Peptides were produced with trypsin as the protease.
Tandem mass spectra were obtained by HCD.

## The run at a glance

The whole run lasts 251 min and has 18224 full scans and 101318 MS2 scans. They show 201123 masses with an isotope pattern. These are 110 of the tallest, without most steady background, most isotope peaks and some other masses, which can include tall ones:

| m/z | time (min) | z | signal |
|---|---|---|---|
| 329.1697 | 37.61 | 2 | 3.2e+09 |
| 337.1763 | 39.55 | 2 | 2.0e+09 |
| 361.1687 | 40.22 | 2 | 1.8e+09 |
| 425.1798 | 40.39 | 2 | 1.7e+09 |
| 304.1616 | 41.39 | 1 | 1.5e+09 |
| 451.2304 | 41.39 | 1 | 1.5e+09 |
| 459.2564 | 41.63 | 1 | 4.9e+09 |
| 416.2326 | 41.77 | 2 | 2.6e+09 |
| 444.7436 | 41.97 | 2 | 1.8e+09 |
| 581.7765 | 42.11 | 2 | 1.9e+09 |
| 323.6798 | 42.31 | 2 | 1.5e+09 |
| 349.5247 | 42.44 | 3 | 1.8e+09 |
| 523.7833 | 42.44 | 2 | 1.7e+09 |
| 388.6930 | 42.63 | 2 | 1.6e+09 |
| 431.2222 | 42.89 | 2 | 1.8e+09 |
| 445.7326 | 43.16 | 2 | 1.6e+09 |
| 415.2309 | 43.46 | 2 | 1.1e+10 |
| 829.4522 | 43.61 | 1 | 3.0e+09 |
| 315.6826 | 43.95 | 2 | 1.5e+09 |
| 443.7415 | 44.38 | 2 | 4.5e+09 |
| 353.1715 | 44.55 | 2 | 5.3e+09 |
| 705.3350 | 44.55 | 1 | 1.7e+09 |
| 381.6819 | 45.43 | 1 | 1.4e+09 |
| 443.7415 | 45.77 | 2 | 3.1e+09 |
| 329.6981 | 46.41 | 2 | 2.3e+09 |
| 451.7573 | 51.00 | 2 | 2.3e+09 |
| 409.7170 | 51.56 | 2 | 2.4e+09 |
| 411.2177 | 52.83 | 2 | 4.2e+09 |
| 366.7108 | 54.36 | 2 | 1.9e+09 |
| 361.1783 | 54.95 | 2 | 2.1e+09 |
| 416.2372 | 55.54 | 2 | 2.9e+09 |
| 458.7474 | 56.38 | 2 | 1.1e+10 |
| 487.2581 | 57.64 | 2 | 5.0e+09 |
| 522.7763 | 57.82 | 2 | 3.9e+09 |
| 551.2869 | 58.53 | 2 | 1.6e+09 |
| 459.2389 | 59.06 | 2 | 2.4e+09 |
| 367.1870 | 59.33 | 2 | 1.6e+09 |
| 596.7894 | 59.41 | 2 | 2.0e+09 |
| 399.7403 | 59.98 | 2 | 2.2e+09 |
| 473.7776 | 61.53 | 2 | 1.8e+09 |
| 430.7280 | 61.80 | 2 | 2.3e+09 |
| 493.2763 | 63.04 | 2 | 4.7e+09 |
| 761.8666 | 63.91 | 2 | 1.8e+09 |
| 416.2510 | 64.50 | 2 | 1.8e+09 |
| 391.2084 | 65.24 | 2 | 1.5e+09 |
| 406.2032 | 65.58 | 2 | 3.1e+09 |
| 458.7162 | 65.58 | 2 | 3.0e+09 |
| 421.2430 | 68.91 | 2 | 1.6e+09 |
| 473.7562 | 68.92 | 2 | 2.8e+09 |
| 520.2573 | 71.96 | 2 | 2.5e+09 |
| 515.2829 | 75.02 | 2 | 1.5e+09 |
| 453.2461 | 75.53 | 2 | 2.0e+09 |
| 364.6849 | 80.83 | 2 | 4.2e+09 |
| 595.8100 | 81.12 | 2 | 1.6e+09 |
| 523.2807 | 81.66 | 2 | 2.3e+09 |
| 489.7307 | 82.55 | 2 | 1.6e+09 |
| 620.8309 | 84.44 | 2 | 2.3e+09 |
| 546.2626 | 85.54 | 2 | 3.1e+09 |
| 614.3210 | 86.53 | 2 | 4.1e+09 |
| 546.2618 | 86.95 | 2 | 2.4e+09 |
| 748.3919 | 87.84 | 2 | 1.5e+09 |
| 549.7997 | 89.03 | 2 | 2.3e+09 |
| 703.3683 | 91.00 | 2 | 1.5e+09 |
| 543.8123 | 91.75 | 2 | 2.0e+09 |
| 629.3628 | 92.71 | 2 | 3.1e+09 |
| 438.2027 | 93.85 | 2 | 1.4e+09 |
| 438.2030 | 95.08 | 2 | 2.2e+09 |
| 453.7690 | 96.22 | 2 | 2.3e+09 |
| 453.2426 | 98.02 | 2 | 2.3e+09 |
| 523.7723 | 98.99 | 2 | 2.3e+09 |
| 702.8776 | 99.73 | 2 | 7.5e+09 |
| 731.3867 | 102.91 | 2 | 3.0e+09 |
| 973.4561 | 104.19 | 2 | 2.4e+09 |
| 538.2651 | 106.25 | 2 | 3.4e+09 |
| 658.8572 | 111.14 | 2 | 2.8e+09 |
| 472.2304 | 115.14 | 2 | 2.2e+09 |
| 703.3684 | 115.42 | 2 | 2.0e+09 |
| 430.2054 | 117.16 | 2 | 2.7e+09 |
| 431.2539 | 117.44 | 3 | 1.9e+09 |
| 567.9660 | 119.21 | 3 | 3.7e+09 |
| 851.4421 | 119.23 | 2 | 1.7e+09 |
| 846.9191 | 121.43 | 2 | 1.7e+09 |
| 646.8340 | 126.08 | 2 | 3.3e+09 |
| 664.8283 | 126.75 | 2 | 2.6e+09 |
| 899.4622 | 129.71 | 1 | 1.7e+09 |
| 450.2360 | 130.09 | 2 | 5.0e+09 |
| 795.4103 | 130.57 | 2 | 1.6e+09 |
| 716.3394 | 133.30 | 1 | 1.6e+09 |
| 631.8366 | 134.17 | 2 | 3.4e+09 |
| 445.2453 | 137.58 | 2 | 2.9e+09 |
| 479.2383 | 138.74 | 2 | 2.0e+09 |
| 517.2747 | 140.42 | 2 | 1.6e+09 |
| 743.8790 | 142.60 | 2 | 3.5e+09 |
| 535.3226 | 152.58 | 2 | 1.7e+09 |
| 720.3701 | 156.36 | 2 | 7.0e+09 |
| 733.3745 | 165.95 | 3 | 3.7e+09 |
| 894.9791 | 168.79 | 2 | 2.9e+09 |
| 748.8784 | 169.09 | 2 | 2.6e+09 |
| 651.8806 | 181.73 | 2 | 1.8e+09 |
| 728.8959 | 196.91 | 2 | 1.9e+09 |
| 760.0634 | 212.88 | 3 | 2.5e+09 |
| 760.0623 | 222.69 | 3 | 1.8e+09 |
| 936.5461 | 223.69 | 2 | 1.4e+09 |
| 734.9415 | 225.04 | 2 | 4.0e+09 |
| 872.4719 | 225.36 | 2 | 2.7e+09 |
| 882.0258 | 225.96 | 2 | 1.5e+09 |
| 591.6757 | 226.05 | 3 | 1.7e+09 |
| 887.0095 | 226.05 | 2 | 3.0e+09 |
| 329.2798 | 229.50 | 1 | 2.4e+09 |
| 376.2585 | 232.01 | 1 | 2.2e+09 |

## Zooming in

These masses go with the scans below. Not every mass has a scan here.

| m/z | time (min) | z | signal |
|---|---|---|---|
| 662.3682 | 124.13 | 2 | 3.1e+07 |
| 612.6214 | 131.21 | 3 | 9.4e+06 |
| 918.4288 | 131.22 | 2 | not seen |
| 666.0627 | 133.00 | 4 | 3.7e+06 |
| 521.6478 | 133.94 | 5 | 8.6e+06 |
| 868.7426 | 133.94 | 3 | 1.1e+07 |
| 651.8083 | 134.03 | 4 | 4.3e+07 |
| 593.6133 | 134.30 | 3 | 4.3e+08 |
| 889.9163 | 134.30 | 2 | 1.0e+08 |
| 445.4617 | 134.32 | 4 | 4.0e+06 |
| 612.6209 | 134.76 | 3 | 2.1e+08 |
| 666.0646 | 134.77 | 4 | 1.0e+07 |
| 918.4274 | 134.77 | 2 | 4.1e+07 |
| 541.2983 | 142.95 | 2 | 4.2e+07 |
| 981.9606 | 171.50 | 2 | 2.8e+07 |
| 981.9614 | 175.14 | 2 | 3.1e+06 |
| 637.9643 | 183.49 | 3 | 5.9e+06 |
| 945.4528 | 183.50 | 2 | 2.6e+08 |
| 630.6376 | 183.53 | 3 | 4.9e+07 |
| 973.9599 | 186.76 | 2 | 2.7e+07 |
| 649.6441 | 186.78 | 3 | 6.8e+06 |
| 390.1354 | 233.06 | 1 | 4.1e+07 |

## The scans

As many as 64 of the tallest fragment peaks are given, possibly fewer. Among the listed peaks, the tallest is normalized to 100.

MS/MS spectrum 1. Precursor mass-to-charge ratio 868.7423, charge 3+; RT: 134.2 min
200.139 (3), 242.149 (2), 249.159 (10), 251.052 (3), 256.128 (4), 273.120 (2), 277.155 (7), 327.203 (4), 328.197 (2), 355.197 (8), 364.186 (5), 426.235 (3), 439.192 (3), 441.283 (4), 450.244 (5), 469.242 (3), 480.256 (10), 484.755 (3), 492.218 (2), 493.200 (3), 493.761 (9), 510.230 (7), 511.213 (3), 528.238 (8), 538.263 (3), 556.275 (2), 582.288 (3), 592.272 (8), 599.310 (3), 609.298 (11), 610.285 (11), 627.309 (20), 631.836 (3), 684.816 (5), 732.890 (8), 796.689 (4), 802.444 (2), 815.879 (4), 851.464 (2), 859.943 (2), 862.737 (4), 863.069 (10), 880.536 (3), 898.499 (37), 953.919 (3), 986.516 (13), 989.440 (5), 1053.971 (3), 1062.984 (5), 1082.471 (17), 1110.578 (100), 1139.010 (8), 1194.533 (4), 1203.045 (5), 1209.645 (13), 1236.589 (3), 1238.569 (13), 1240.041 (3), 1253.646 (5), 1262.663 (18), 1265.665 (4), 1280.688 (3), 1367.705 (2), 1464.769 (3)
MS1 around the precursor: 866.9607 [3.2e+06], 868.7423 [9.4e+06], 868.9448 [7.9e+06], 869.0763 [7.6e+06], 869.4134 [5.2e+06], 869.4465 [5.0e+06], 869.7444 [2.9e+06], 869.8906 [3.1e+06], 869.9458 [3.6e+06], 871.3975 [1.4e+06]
Fragment ions:
y4 480.26
y11²⁺ 684.82
y15²⁺ 953.92
y16²⁺ 989.44
y17²⁺ 1053.97
y18²⁺ 1082.47
y19²⁺ 1139.01
y20²⁺ 1203.05
y21²⁺ 1238.57
b2 200.14
b3 328.20
b4 441.28
b11 1236.59
b18²⁺ 1062.98
y10-H2O 1194.53
b11-NH3²⁺ 610.29
parent-H2O³⁺ 862.74
parent-NH3³⁺ 863.07
Likeliest peptide: KAQLGEAFEFDRETYHSDGTFR (90%)

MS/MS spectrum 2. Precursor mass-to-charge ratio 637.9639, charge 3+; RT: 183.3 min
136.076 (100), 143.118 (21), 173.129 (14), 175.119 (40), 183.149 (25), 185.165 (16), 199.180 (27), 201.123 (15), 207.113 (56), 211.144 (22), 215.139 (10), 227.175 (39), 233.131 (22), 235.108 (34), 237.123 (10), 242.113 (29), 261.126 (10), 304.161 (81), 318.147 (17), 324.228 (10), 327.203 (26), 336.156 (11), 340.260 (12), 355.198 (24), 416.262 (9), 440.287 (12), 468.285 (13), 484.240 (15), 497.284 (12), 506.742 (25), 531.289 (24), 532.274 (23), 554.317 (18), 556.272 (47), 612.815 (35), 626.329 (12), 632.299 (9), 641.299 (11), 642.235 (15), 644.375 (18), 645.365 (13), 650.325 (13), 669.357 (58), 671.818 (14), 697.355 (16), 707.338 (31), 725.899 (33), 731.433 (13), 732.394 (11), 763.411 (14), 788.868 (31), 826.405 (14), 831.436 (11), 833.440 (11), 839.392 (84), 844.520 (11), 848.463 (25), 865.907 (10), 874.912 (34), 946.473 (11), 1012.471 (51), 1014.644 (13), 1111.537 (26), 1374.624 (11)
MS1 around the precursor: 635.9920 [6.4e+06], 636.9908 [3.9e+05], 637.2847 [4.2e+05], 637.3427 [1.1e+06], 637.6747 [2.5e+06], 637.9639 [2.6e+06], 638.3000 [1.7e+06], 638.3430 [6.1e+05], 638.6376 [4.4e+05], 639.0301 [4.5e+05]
Fragment ions:
y1 175.12
y2 304.16
y4 532.27
y6 732.39
y7 833.44
y12²⁺ 671.82
y13²⁺ 707.34
y14²⁺ 788.87
y15²⁺ 839.39
y16²⁺ 874.91
b2 235.11
b3 336.16
y16-H2O²⁺ 865.91
b3-H2O 318.15
a2 207.11
Y immonium 136.08
Likeliest peptide: YATYAMLAGDTSILDER, carrying a sodium ion in place of a proton (+21.982 Da) at an undetermined site (90%)

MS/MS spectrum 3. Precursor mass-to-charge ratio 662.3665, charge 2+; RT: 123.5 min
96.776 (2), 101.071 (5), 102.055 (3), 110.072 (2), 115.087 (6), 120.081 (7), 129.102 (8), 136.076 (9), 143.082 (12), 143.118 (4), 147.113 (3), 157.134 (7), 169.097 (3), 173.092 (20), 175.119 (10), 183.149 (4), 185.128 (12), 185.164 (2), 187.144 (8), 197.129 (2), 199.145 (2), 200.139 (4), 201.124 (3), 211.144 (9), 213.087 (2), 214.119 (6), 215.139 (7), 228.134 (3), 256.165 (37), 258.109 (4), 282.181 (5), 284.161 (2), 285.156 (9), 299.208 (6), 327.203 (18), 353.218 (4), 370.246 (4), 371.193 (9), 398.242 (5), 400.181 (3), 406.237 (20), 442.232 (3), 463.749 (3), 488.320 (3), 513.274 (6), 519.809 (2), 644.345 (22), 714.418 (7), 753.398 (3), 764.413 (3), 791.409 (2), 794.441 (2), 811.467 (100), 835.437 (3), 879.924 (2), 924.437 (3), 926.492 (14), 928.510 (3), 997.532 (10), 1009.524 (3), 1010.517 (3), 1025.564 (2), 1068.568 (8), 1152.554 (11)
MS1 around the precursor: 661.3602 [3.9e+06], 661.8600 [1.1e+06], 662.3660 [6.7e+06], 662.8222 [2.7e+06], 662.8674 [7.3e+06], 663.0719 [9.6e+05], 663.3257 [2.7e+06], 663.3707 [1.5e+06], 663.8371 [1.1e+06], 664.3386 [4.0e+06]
Fragment ions:
y1 175.12
y4 488.32
y6 714.42
y7 811.47
y7²⁺ 406.24
y8 926.49
y8²⁺ 463.75
y9 997.53
y10 1068.57
b2 143.08
b3 256.17
b4 327.20
b5 398.24
y7-NH3 794.44
a2 115.09
a4 299.21
a5 370.25
internal-AL-CO 157.13
internal-AL 185.13
internal-LT-CO 187.14
internal-LT-H2O 197.13
internal-DP 213.09
internal-LT 215.14
internal-AAD 258.11
internal-LAAD 371.19
E immonium 102.06
Likeliest peptide: AALAADPPEVLTR (99%)

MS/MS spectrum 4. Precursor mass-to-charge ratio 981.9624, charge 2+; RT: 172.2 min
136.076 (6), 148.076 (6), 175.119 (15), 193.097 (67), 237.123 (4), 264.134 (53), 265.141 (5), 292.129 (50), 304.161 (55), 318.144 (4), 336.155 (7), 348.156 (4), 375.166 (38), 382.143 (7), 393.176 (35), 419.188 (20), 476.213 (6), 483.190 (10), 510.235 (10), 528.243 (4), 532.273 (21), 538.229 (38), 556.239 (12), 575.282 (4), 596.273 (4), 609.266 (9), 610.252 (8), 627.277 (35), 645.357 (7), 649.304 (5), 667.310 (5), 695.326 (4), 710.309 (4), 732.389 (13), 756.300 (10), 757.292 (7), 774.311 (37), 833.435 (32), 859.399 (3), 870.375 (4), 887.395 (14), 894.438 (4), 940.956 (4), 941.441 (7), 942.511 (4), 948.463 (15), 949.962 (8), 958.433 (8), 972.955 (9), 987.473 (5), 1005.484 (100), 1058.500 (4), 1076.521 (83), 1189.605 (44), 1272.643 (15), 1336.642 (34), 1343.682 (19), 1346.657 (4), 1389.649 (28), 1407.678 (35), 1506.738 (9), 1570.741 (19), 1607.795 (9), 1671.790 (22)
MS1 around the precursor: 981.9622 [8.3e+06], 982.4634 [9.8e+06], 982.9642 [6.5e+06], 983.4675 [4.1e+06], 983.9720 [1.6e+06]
Compared with scan 2, this peptide measures about 51.04 Da heavier. Recurring here: scan 2's y1, y2, y4, y6 and y7.
Fragment ions:
y1 175.12
y2 304.16
y3 419.19
y4 532.27
y5 645.36
y6 732.39
y7 833.44
y8 948.46
y9 1005.48
y10 1076.52
y11 1189.61
y12 1336.64
y13 1407.68
y14 1570.74
y15 1671.79
b2 292.13
b3 393.18
b4 556.24
b5 627.28
b6 774.31
b7 887.40
b8 958.43
y9-H2O 987.47
y12-CH4SO 1272.64
y13-CH4SO 1343.68
y14-CH4SO 1506.74
y15-CH4SO 1607.80
b3-H2O 375.17
b4-H2O 538.23
b5-H2O 609.27
b6-CH4SO 710.31
b6-H2O 756.30
b8-CH4SO 894.44
a1 193.10
a2 264.13
a4 528.24
a7 859.40
parent-CH4SO²⁺ 949.96
parent-H2O²⁺ 972.96
internal-ATY-H2O 318.14
internal-ATY 336.16
internal-YAM[Oxidation] 382.14
internal-TYAM[Oxidation] 483.19
Y immonium 136.08
Likeliest peptide: [Carbamidomethyl]-YATYAM[Oxidation]LAGDTSILDER (60%)

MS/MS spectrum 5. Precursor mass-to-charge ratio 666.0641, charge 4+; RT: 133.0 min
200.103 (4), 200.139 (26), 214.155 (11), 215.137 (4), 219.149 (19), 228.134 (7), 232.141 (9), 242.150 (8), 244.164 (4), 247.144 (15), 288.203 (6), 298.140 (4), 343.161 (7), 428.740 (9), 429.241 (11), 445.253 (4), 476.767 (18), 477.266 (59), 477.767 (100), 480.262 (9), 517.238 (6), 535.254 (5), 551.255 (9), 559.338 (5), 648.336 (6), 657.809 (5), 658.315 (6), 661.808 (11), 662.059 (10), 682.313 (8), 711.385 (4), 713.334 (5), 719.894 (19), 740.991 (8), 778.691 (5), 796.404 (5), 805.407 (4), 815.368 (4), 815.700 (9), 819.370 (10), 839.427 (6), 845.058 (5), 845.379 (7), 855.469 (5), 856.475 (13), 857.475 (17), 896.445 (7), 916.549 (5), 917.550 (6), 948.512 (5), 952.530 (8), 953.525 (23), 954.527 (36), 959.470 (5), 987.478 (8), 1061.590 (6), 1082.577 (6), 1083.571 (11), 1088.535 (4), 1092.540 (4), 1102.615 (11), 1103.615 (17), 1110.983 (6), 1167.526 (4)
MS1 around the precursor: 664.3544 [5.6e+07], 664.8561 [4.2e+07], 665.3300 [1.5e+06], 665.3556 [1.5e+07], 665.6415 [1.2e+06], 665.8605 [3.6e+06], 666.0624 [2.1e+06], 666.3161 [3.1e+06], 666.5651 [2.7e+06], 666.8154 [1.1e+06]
Fragment ions:
y4 480.26
y5²⁺ 298.14
y6 682.31
y7 819.37
y11²⁺ 713.33
y18²⁺ 1110.98
y18³⁺ 740.99
y19²⁺ 1167.53
y19³⁺ 778.69
y21³⁺ 845.06
b2 200.14
parent-NH3⁴⁺ 661.81
parent-NH3⁴⁺+i 662.06
Likeliest peptide: KAQLGEAFEFDRE[Carbamidomethyl]TYHSDGTFR (15%); KAQLGEAFEFDRETYH[Carbamidomethyl]SDGTFR (10%)
These differ only in where the modification sits.

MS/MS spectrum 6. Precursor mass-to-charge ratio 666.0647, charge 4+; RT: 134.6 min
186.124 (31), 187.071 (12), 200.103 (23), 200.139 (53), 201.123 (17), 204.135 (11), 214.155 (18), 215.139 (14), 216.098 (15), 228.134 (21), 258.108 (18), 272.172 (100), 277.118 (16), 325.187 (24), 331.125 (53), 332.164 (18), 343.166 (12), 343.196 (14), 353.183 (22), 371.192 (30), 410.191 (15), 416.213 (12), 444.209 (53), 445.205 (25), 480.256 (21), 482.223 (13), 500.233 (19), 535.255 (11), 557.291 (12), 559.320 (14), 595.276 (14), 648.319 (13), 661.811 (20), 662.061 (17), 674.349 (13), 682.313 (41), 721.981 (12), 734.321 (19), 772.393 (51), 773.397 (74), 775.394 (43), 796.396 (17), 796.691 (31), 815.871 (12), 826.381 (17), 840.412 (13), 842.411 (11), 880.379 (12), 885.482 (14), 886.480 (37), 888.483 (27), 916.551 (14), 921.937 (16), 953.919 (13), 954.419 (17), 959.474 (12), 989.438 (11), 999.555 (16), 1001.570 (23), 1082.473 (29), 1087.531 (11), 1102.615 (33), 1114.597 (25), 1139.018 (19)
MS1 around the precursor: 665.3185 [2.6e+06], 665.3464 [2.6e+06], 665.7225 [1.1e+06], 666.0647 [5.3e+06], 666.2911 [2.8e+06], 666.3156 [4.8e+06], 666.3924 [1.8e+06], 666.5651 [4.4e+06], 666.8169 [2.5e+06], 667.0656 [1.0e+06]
Fragment ions:
y4 480.26
y5 595.28
y6 682.31
y7²⁺ 410.19
y13²⁺ 815.87
y14²⁺ 880.38
y15²⁺ 953.92
y16²⁺ 989.44
y18²⁺ 1082.47
y18³⁺ 721.98
y19²⁺ 1139.02
b14²⁺ 840.41
b15²⁺ 921.94
parent-NH3⁴⁺ 661.81
parent-NH3⁴⁺+i 662.06
y15²⁺+i 954.42
Likeliest peptide: K[Carbamidomethyl]AQLGEAFEFDRETYHSDGTFR (45%); [Carbamidomethyl]-KAQLGEAFEFDRETYHSDGTFR (20%)
These differ only in where the modification sits.

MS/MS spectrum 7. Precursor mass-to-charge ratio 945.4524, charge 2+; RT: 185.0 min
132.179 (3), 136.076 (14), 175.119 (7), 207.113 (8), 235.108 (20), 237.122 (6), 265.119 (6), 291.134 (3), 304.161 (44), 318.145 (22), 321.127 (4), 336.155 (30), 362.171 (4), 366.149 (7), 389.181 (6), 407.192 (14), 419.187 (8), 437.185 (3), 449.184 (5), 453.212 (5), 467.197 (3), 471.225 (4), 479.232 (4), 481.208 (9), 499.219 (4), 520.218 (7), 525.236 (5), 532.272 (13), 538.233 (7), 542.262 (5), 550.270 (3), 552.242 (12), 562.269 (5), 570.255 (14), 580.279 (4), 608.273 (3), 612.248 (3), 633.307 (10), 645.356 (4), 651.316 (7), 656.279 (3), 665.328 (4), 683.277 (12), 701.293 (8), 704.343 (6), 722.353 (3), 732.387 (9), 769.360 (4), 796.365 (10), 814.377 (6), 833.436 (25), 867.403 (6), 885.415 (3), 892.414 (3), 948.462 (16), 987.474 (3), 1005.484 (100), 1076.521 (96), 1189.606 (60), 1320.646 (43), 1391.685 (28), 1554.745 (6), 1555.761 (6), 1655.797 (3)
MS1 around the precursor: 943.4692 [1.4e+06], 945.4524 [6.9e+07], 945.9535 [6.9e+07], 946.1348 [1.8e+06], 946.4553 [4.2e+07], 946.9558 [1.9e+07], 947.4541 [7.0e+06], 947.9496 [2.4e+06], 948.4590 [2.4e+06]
Relative to scan 2, this peptide measures about 21.98 Da lighter. Recurring here: that scan's b2, b3, y1, y2, y4, y6 and y7.
Fragment ions:
y1 175.12
y2 304.16
y3 419.19
y4 532.27
y5 645.36
y6 732.39
y7 833.44
y8 948.46
y9 1005.48
y10 1076.52
y11 1189.61
y12 1320.65
y13 1391.69
y14 1554.75
y15 1655.80
b2 235.11
b3 336.16
b4 499.22
b5 570.26
b6 701.29
b7 814.38
b8 885.42
y9-H2O 987.47
y14-NH3²⁺ 769.36
b3-H2O 318.15
b4-H2O 481.21
b5-H2O 552.24
b7-H2O 796.37
b8-H2O 867.40
a2 207.11
a4 471.23
a5 542.26
internal-TY-CO 237.12
internal-TY 265.12
internal-YAM 366.15
internal-ATYA 407.19
internal-TYAM 467.20
internal-YAML 479.23
Y immonium 136.08
y14+i 1555.76
Likeliest peptide: YATYAMLAGDTSILDER (99%)

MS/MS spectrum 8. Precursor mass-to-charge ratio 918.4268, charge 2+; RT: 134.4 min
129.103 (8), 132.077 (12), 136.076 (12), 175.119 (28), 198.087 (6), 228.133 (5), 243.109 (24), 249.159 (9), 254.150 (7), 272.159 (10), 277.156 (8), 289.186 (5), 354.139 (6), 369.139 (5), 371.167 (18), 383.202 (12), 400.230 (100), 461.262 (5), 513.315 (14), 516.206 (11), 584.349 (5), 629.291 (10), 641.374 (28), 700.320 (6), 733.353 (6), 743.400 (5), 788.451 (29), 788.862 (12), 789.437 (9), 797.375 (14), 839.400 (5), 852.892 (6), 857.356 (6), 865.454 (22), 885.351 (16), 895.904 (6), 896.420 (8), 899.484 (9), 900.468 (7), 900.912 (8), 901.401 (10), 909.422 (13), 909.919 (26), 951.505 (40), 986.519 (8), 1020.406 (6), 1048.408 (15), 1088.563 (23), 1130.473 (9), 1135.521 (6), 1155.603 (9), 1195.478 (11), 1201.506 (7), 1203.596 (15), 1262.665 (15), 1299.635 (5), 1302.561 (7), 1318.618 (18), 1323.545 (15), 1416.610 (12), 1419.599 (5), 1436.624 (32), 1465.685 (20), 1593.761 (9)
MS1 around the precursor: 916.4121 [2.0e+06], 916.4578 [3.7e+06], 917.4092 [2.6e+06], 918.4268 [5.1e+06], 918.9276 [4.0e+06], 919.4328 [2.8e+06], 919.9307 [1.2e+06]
Fragment ions:
y1 175.12
y3 400.23
y4 513.32
y5 584.35
y6 641.37
y7 788.45
y8 951.51
y9 1088.56
y10 1203.60
y11 1318.62
y12 1465.69
y12²⁺ 733.35
y13 1593.76
y13²⁺ 797.38
b2 243.11
b3 371.17
b7 885.35
b8 1048.41
b9 1195.48
b11 1323.55
b12 1436.62
y3-NH3 383.20
y13-NH3²⁺ 788.86
y14-NH3²⁺ 852.89
b3-NH3 354.14
b12-NH3 1419.60
a7 857.36
parent-H2O²⁺ 909.42
parent-NH3²⁺ 909.92
Y immonium 136.08
Likeliest peptide: [Carbamidomethyl]-GQQFDDHYFGAIPQR (60%)

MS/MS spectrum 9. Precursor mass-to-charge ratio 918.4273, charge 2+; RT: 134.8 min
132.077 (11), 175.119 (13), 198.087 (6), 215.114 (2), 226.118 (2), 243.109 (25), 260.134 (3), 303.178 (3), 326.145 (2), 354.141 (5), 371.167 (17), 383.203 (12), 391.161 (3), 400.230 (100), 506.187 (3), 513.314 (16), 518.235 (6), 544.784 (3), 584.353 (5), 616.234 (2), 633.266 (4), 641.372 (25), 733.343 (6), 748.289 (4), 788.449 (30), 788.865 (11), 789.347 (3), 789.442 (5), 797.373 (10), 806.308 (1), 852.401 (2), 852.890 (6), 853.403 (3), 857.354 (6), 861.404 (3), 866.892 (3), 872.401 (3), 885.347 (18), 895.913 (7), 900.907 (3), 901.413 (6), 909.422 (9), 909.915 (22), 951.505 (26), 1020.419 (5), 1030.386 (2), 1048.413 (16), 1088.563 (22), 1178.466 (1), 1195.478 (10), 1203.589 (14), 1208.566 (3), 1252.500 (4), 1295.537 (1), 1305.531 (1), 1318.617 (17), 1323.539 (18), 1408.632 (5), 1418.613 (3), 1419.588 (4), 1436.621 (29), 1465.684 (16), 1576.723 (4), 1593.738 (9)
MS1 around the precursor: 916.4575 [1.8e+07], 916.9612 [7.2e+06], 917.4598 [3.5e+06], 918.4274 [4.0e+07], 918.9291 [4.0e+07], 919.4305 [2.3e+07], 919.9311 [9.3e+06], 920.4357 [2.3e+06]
Fragment ions:
y1 175.12
y2 303.18
y3 400.23
y4 513.31
y5 584.35
y6 641.37
y8 951.51
y9 1088.56
y9²⁺ 544.78
y10 1203.59
y11 1318.62
y12 1465.68
y12²⁺ 733.34
y13 1593.74
y13²⁺ 797.37
y14²⁺ 861.40
b2 243.11
b3 371.17
b4 518.24
b5 633.27
b6 748.29
b7 885.35
b8 1048.41
b9 1195.48
b10 1252.50
b11 1323.54
b12 1436.62
y3-NH3 383.20
y13-NH3 1576.72
y13-NH3²⁺ 788.87
y14-H2O²⁺ 852.40
y14-NH3²⁺ 852.89
b3-NH3 354.14
b5-NH3 616.23
b11-H2O 1305.53
b12-H2O 1418.61
b12-NH3 1419.59
a2 215.11
a7 857.35
a8 1020.42
a11 1295.54
a12 1408.63
parent-H2O²⁺ 909.42
parent-NH3²⁺ 909.92
internal-PQ 226.12
internal-QFD 391.16
internal-QFDD 506.19
Likeliest peptide: [Carbamidomethyl]-GQQFDDHYFGAIPQR (70%)

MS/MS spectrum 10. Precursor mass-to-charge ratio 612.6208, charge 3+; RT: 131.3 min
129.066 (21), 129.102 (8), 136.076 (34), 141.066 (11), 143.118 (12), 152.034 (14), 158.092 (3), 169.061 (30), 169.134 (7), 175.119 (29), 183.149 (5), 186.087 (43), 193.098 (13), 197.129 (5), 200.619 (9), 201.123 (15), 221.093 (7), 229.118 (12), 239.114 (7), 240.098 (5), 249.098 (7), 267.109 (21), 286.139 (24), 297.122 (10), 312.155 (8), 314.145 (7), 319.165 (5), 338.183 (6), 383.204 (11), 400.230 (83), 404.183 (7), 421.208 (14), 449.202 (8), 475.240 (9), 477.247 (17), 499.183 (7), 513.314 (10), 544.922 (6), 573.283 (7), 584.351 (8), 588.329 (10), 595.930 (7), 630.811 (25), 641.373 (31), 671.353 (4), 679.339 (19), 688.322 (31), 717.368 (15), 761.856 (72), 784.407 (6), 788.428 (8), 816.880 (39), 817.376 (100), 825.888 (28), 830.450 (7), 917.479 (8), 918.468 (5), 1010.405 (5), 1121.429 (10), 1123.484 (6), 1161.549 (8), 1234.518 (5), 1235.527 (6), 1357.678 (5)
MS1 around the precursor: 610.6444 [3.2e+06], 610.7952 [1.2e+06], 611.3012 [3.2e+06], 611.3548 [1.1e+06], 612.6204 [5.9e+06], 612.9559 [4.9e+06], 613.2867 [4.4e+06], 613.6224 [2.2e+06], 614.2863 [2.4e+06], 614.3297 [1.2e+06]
Fragment ions:
y1 175.12
y3 400.23
y3²⁺ 200.62
y4 513.31
y5 584.35
y6 641.37
y10²⁺ 630.81
y11²⁺ 688.32
y12²⁺ 761.86
y13²⁺ 825.89
b2 186.09
b3 314.15
y3-NH3 383.20
y13-H2O²⁺ 816.88
y13-NH3²⁺ 817.38
b2-NH3 169.06
b3-NH3 297.12
a2 158.09
internal-GA 129.07
Y immonium 136.08
Likeliest peptide: GQQFDDH[Carbamidomethyl]YFGAIPQR (60%); GQQFDD[Carbamidomethyl]HYFGAIPQR (15%)
These differ only in where the modification sits.

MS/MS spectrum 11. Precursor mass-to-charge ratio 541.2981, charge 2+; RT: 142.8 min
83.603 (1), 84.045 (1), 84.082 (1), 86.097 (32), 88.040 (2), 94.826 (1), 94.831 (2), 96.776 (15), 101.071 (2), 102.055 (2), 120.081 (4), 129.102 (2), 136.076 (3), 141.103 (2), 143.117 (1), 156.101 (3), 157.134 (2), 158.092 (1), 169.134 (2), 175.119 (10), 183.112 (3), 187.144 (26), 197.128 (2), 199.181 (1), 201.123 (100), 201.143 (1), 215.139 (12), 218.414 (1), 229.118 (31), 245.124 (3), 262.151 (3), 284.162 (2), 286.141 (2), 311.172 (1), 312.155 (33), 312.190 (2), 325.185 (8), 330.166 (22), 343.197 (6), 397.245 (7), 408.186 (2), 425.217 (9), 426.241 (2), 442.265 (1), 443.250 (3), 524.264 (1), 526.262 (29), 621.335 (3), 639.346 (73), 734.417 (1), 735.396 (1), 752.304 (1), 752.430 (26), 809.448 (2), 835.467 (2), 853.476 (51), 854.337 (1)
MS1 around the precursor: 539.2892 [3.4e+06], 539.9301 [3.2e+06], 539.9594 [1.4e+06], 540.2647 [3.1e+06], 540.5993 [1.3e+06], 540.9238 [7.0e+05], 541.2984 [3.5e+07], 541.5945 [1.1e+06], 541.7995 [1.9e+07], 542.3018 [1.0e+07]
Fragment ions: nothing assigned
Likeliest peptide: no confident match

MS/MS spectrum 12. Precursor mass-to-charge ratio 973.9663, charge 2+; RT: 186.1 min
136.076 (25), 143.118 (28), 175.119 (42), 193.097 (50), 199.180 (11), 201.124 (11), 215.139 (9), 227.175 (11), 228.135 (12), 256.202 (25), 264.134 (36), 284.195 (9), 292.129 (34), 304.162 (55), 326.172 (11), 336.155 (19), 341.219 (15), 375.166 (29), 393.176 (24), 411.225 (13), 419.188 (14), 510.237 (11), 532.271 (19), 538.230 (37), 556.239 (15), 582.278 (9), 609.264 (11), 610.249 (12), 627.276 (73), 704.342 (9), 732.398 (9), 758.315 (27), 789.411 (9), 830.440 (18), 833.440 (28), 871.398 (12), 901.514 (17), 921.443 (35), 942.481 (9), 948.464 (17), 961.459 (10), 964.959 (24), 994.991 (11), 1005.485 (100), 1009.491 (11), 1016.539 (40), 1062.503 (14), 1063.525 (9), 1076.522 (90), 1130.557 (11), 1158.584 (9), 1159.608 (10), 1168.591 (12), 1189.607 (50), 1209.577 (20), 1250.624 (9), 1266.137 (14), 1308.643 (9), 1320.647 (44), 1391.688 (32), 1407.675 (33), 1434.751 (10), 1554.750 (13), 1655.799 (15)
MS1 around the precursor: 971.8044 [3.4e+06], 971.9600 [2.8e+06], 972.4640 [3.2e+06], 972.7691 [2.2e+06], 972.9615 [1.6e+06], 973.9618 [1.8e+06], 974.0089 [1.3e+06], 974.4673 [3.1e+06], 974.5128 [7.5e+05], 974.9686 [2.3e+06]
Relative to scan 7, the neutral mass is about 57.03 Da heavier. Recurring here: scan 7's y8, y9, y10, y11, y12, y13, y14 and y15. Shifted by that mass: that scan's b2 to 292.13, b3 to 393.18, b4 to 556.24, b5 to 627.28, b6 to 758.32.
Fragment ions:
y1 175.12
y2 304.16
y3 419.19
y4 532.27
y7 833.44
y8 948.46
y9 1005.49
y10 1076.52
y11 1189.61
y12 1320.65
y13 1391.69
y14 1554.75
y15 1655.80
b2 292.13
b3 393.18
b4 556.24
b5 627.28
b6 758.32
b7 871.40
b3-H2O 375.17
b4-H2O 538.23
b5-H2O 609.26
a1 193.10
a2 264.13
parent-H2O²⁺ 964.96
internal-IL-CO 199.18
internal-SI 201.12
internal-IL 227.18
internal-ATY 336.16
Y immonium 136.08
Likeliest peptide: [Carbamidomethyl]-YATYAMLAGDTSILDER (65%)

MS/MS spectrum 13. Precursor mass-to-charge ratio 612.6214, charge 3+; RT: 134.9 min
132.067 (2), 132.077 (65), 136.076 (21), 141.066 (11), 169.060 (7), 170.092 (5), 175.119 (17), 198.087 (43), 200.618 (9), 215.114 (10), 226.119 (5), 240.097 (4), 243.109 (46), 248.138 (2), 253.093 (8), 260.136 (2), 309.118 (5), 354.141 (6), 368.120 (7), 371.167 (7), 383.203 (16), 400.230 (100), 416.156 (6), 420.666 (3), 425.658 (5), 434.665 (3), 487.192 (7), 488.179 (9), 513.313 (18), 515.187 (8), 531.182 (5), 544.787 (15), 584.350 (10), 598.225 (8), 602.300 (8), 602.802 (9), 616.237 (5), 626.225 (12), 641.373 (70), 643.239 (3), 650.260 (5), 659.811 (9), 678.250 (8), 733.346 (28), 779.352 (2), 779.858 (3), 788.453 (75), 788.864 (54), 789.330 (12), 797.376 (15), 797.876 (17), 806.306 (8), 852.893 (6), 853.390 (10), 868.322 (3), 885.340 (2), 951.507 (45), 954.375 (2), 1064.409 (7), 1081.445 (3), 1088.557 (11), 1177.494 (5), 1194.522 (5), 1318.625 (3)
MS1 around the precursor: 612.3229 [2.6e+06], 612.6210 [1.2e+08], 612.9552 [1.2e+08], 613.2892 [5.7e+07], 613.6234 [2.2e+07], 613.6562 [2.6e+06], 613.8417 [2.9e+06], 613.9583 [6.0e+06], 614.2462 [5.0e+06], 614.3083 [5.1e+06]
Fragment ions:
y1 175.12
y3 400.23
y3²⁺ 200.62
y4 513.31
y5 584.35
y6 641.37
y8 951.51
y9 1088.56
y9²⁺ 544.79
y10²⁺ 602.30
y11 1318.63
y11²⁺ 659.81
y12²⁺ 733.35
y13²⁺ 797.38
b2 243.11
b3 371.17
b7 885.34
y3-NH3 383.20
y13-NH3²⁺ 788.86
y14-NH3²⁺ 852.89
b3-NH3 354.14
b5-NH3 616.24
b7-NH3 868.32
b7-NH3²⁺ 434.67
a2 215.11
internal-PQ 226.12
internal-DH 253.09
internal-DDH 368.12
internal-DHY 416.16
internal-FDDH 515.19
internal-DDHY 531.18
Y immonium 136.08
y10²⁺+i 602.80
y13²⁺+i 797.88
y14-NH3²⁺+i 853.39
Likeliest peptide: [Carbamidomethyl]-GQQFDDHYFGAIPQR (65%)

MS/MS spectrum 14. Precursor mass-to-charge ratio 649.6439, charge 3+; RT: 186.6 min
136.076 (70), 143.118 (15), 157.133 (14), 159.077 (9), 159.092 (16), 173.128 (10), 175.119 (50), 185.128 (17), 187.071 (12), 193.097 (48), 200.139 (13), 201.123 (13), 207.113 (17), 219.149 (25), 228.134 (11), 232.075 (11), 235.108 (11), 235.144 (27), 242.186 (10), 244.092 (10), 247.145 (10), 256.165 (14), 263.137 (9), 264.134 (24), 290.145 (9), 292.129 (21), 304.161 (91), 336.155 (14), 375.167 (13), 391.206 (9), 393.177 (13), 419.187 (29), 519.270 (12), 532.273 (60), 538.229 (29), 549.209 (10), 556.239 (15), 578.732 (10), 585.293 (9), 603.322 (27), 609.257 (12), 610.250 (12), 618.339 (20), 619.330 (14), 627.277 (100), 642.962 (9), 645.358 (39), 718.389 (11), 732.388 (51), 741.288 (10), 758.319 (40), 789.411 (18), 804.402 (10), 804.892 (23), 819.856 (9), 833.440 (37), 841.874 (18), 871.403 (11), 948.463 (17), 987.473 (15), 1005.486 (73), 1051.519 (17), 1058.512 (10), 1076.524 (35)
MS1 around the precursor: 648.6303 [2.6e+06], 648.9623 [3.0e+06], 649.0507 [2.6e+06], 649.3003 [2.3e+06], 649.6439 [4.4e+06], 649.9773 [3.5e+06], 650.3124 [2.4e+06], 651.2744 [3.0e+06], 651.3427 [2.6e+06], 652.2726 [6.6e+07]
Against scan 7, the neutral mass is about 57.02 Da heavier. Recurring here: that scan's y3, y4, y5, y6, y7, y8, y9 and y10. Shifted by that mass: scan 7's b2 to 292.13, b3 to 393.18, b4 to 556.24, b5 to 627.28, b6 to 758.32.
Fragment ions:
y1 175.12
y2 304.16
y3 419.19
y4 532.27
y5 645.36
y6 732.39
y7 833.44
y8 948.46
y9 1005.49
y10 1076.52
b2 292.13
b3 393.18
b4 556.24
b5 627.28
b6 758.32
b7 871.40
y9-H2O 987.47
y10-H2O 1058.51
b3-H2O 375.17
b4-H2O 538.23
a1 193.10
a2 264.13
internal-LA-CO 157.13
internal-SI-CO 173.13
internal-LA 185.13
internal-SI 201.12
internal-YA-CO 207.11
internal-YA 235.11
internal-AGD 244.09
internal-ATY 336.16
Y immonium 136.08
Likeliest peptide: [Carbamidomethyl]-YATYAMLAGDTSILDER (70%)

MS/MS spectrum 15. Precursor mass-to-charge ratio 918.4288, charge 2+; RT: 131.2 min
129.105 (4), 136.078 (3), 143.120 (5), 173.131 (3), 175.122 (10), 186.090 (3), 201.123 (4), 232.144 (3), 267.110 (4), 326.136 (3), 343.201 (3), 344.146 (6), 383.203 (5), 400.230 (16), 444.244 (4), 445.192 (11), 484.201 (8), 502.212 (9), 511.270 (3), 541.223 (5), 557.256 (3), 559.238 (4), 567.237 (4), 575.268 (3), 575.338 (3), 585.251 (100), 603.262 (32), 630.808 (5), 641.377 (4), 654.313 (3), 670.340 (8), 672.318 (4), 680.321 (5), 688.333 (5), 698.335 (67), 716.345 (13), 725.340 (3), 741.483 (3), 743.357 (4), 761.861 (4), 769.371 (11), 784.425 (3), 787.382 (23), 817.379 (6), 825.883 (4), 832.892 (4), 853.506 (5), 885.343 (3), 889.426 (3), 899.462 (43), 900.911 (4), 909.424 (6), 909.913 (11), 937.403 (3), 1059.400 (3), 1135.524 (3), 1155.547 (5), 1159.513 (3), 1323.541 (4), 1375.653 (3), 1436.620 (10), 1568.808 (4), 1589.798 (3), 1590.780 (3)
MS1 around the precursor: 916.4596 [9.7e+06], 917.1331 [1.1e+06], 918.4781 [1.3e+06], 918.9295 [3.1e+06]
Fragment ions:
y1 175.12
y3 400.23
y6 641.38
y10²⁺ 630.81
y11 1375.65
y11²⁺ 688.33
y12²⁺ 761.86
y13²⁺ 825.88
b2 186.09
b7 885.34
b11 1323.54
b12 1436.62
y3-NH3 383.20
y13-NH3²⁺ 817.38
parent-H2O²⁺ 909.42
parent-NH3²⁺ 909.91
Y immonium 136.08
Likeliest peptide: GQQFDDH[Carbamidomethyl]YFGAIPQR (60%); GQQFDD[Carbamidomethyl]HYFGAIPQR (15%)
These differ only in where the modification sits.

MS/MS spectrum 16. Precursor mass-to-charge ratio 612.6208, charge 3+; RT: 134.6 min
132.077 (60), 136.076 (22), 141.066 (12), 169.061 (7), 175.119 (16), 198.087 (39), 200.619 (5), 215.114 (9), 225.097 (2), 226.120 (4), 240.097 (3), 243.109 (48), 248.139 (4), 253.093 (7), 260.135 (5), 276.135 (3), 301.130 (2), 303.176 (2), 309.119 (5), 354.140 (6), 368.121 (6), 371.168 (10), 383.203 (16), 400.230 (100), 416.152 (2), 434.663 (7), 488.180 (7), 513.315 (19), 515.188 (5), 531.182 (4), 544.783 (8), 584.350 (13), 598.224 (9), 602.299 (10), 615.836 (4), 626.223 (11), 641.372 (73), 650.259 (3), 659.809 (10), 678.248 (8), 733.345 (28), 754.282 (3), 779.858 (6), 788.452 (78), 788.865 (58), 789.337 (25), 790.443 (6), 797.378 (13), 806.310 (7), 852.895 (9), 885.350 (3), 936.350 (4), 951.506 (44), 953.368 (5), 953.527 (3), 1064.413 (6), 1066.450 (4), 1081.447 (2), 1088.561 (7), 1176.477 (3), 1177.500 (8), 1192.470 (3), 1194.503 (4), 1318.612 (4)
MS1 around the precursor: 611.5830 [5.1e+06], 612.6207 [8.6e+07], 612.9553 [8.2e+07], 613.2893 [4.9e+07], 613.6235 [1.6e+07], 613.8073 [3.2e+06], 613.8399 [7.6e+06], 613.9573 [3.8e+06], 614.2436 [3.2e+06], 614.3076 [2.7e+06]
Fragment ions:
y1 175.12
y2 303.18
y3 400.23
y3²⁺ 200.62
y4 513.32
y5 584.35
y6 641.37
y8 951.51
y9 1088.56
y9²⁺ 544.78
y10²⁺ 602.30
y11 1318.61
y11²⁺ 659.81
y12²⁺ 733.35
y13²⁺ 797.38
b2 243.11
b3 371.17
b7 885.35
y3-NH3 383.20
y13-NH3²⁺ 788.87
y14-NH3²⁺ 852.90
b2-H2O 225.10
b3-NH3 354.14
b7-NH3²⁺ 434.66
a2 215.11
internal-PQ 226.12
internal-QF-CO 248.14
internal-DH 253.09
internal-QF 276.14
internal-HY 301.13
internal-DDH 368.12
internal-FDDH 515.19
internal-DDHY 531.18
Y immonium 136.08
Likeliest peptide: [Carbamidomethyl]-GQQFDDHYFGAIPQR (70%)

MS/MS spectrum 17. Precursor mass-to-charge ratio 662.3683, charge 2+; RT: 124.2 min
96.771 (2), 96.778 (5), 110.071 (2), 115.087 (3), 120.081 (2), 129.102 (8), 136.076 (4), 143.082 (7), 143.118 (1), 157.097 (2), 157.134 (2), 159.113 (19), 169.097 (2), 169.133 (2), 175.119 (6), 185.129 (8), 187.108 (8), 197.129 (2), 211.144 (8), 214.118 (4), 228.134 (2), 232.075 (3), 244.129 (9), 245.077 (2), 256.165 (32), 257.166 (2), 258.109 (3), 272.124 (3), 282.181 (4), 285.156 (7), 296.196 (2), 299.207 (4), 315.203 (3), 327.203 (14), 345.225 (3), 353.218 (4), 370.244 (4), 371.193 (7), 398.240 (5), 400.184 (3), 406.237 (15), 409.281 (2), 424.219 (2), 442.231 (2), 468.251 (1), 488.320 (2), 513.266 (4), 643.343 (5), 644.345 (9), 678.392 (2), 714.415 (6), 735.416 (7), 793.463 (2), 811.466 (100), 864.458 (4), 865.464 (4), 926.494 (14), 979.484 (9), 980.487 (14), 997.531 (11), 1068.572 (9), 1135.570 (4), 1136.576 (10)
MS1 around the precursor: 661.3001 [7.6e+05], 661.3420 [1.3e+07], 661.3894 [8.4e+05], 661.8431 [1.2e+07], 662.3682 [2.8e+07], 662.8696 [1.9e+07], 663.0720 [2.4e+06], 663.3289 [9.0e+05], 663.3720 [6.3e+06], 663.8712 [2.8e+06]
The same precursor as scan 3. Shared peaks include scan 3's y1, y4, y6, y7, y7²⁺, y8, y9 and y10.
Fragment ions:
y1 175.12
y4 488.32
y6 714.42
y7 811.47
y7²⁺ 406.24
y8 926.49
y9 997.53
y10 1068.57
b2 143.08
b3 256.17
b4 327.20
b5 398.24
b6 513.27
y7-H2O 793.46
a2 115.09
a4 299.21
a5 370.24
internal-AL-CO 157.13
internal-AL 185.13
internal-AAD 258.11
internal-LAAD 371.19
Likeliest peptide: AALAADPPEVLTR (99%)

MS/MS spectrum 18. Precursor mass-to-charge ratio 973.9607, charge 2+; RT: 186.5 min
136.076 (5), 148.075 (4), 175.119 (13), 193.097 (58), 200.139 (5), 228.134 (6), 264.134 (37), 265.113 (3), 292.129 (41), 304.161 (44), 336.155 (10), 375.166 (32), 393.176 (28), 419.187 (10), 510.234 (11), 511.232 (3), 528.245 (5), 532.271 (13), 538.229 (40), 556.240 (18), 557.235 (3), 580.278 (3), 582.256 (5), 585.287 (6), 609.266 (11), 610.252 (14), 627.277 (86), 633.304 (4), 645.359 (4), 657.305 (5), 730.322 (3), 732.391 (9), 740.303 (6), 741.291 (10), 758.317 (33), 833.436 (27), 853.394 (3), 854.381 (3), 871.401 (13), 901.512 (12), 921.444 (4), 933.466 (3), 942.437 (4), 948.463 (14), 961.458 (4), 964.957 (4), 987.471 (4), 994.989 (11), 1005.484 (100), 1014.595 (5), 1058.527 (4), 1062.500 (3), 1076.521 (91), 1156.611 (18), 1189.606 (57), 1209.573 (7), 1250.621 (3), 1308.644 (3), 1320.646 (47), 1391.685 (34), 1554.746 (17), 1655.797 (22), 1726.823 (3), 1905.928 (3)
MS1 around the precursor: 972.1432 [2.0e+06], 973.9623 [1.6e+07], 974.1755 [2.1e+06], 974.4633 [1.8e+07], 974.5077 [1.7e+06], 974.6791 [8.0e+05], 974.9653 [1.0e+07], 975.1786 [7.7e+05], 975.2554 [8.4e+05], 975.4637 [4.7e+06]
Fragment ions:
y1 175.12
y2 304.16
y3 419.19
y4 532.27
y5 645.36
y6 732.39
y7 833.44
y8 948.46
y9 1005.48
y10 1076.52
y11 1189.61
y12 1320.65
y13 1391.69
y14 1554.75
y15 1655.80
y16 1726.82
b2 292.13
b3 393.18
b4 556.24
b5 627.28
b6 758.32
b7 871.40
b8 942.44
y9-H2O 987.47
b3-H2O 375.17
b4-H2O 538.23
b5-H2O 609.27
b6-H2O 740.30
b7-H2O 853.39
a1 193.10
a2 264.13
a4 528.25
a6 730.32
parent-H2O²⁺ 964.96
internal-ATY 336.16
Y immonium 136.08
Likeliest peptide: [Carbamidomethyl]-YATYAMLAGDTSILDER (45%)

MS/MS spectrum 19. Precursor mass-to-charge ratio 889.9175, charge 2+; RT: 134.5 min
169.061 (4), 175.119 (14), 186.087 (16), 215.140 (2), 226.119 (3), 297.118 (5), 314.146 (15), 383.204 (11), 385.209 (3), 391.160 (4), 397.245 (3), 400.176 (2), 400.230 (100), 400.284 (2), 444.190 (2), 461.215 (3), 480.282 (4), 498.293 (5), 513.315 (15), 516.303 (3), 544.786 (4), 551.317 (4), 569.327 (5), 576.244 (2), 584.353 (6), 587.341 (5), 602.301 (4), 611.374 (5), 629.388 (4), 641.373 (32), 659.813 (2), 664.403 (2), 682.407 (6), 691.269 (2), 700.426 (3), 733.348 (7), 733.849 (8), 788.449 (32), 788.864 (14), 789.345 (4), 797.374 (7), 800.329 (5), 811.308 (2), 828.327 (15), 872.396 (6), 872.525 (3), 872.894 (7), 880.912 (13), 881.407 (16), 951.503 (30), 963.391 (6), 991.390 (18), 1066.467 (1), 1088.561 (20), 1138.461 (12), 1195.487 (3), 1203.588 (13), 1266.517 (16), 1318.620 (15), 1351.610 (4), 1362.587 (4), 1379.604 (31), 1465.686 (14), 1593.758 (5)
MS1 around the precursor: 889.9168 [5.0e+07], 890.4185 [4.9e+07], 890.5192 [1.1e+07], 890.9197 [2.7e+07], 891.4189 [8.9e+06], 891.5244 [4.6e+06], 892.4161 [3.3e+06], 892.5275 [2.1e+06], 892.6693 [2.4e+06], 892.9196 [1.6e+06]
Fragment ions:
y1 175.12
y3 400.23
y4 513.32
y5 584.35
y6 641.37
y7 788.45
y8 951.50
y9 1088.56
y9²⁺ 544.79
y10 1203.59
y10²⁺ 602.30
y11 1318.62
y11²⁺ 659.81
y12 1465.69
y12²⁺ 733.35
y13 1593.76
y13²⁺ 797.37
b2 186.09
b3 314.15
b4 461.22
b5 576.24
b6 691.27
b7 828.33
b8 991.39
b9 1138.46
b10 1195.49
b11 1266.52
b12 1379.60
y3-NH3 383.20
y13-NH3²⁺ 788.86
b2-NH3 169.06
b3-NH3 297.12
b4-NH3 444.19
b7-NH3 811.31
b12-NH3 1362.59
a7 800.33
a8 963.39
a12 1351.61
parent-H2O²⁺ 880.91
parent-NH3²⁺ 881.41
internal-PQ 226.12
internal-QFD 391.16
y12²⁺+i 733.85
Likeliest peptide: GQQFDDHYFGAIPQR (99%)

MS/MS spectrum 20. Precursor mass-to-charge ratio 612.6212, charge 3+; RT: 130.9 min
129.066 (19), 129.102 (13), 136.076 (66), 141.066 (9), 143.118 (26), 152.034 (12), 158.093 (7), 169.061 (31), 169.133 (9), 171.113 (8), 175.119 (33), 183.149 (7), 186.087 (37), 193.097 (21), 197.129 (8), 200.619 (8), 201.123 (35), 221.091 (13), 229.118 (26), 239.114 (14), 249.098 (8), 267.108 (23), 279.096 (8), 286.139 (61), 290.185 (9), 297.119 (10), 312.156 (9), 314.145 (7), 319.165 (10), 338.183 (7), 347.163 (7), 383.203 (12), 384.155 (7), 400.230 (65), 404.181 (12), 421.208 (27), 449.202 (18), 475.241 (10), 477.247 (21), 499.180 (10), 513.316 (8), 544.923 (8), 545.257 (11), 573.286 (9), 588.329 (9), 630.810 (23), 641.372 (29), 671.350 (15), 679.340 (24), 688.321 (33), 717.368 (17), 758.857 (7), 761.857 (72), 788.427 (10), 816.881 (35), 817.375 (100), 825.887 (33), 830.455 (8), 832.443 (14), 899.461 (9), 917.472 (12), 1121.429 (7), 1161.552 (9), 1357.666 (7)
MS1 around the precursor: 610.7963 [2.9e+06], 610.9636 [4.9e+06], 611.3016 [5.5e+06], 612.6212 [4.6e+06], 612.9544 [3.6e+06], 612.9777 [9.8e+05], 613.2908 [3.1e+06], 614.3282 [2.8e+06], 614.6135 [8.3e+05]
Against scan 19, this peptide measures about 57.02 Da heavier. Shared peaks include scan 19's b2, b3, y1, y3, y4 and y6. Moved by the same mass, divided by the ion's charge: that scan's y10²⁺ to 630.81, y11²⁺ to 688.32, y12²⁺ to 761.86, y13²⁺ to 825.89.
Fragment ions:
y1 175.12
y3 400.23
y3²⁺ 200.62
y4 513.32
y6 641.37
y10²⁺ 630.81
y11²⁺ 688.32
y12²⁺ 761.86
y13²⁺ 825.89
b2 186.09
b3 314.15
y3-NH3 383.20
y13-H2O²⁺ 816.88
y13-NH3²⁺ 817.38
b2-NH3 169.06
b3-NH3 297.12
a2 158.09
internal-GA 129.07
Y immonium 136.08
Likeliest peptide: GQQFDDH[Carbamidomethyl]YFGAIPQR (65%)

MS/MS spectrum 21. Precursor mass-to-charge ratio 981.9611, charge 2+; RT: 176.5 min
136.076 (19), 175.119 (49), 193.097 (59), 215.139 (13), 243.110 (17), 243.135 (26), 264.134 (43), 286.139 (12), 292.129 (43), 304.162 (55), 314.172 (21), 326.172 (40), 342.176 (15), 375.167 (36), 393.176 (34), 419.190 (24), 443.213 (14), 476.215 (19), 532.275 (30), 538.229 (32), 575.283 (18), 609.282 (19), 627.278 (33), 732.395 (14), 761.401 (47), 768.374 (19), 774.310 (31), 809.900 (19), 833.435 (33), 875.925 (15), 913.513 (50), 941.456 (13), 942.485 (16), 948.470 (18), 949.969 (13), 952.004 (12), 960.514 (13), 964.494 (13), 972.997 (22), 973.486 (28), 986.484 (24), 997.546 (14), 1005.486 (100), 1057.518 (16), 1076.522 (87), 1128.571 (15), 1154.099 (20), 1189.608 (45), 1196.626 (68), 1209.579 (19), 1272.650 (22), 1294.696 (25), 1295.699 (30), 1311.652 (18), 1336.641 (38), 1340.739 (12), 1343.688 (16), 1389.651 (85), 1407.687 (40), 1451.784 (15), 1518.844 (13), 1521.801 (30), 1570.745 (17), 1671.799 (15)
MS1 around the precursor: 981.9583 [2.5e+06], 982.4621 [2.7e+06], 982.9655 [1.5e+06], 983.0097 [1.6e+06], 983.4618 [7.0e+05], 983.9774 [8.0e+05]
Compared with scan 7, this peptide measures about 73.02 Da heavier. The peaks in common include scan 7's y3, y4, y6, y7, y8, y9, y10 and y11. Shifted by that mass: that scan's b6 to 774.31.
Fragment ions:
y1 175.12
y2 304.16
y3 419.19
y4 532.28
y6 732.40
y7 833.44
y8 948.47
y9 1005.49
y10 1076.52
y11 1189.61
y12 1336.64
y13 1407.69
y14 1570.75
y15 1671.80
b2 292.13
b3 393.18
b5 627.28
b6 774.31
y12-CH4SO 1272.65
y13-CH4SO 1343.69
b3-H2O 375.17
b4-H2O 538.23
a1 193.10
a2 264.13
Y immonium 136.08
Likeliest peptide: [Carbamidomethyl]-YATYAM[Oxidation]LAGDTSILDER (65%)

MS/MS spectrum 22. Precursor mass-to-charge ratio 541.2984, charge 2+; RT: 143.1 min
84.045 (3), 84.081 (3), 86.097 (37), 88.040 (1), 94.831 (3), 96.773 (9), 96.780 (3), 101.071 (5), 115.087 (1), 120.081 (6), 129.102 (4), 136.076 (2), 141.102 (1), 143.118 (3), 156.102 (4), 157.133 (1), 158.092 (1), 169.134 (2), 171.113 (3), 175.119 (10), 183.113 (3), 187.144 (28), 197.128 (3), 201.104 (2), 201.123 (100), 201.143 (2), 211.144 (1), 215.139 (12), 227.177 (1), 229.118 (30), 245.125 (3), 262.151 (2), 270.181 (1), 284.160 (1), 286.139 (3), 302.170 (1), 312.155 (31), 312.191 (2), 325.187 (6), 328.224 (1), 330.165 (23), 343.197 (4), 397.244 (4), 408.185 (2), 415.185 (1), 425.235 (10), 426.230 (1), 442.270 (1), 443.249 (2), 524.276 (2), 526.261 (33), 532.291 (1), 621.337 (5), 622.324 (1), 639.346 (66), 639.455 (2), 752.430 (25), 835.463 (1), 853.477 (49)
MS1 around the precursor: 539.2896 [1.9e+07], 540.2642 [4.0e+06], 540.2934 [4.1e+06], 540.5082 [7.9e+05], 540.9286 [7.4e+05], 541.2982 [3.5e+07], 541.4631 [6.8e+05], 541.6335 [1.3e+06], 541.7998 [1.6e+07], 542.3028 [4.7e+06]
Fragment ions: nothing assigned
Likeliest peptide: unknown

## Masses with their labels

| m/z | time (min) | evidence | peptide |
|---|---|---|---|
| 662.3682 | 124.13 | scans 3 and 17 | AALAADPPEVLTR |
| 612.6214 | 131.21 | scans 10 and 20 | GQQFDDH[Carbamidomethyl]YFGAIPQR (uncertain) |
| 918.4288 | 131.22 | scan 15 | GQQFDDH[Carbamidomethyl]YFGAIPQR (uncertain) |
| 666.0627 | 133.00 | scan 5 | KAQLGEAFEFDRE[Carbamidomethyl]TYHSDGTFR (only a guess) |
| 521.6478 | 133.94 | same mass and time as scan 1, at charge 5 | KAQLGEAFEFDRETYHSDGTFR |
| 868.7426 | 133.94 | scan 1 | KAQLGEAFEFDRETYHSDGTFR |
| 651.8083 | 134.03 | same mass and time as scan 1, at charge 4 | KAQLGEAFEFDRETYHSDGTFR |
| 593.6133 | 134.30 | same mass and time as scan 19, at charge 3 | GQQFDDHYFGAIPQR |
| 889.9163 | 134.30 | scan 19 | GQQFDDHYFGAIPQR |
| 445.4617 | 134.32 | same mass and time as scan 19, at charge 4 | GQQFDDHYFGAIPQR |
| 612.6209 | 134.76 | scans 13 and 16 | [Carbamidomethyl]-GQQFDDHYFGAIPQR (uncertain) |
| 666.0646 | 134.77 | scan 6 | K[Carbamidomethyl]AQLGEAFEFDRETYHSDGTFR (only a guess) |
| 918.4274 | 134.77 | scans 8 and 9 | [Carbamidomethyl]-GQQFDDHYFGAIPQR (uncertain) |
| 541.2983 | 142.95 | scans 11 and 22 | unknown |
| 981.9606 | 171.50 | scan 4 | [Carbamidomethyl]-YATYAM[Oxidation]LAGDTSILDER (uncertain) |
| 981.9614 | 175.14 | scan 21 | [Carbamidomethyl]-YATYAM[Oxidation]LAGDTSILDER (uncertain) |
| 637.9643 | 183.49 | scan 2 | YATYAMLAGDTSILDER with a sodium ion in place of a proton (+21.982 Da) (unlocalised) |
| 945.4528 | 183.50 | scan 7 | YATYAMLAGDTSILDER |
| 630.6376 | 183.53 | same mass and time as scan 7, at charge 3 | YATYAMLAGDTSILDER |
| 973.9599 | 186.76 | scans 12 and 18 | [Carbamidomethyl]-YATYAMLAGDTSILDER (uncertain) |
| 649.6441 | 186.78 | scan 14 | [Carbamidomethyl]-YATYAMLAGDTSILDER (uncertain) |
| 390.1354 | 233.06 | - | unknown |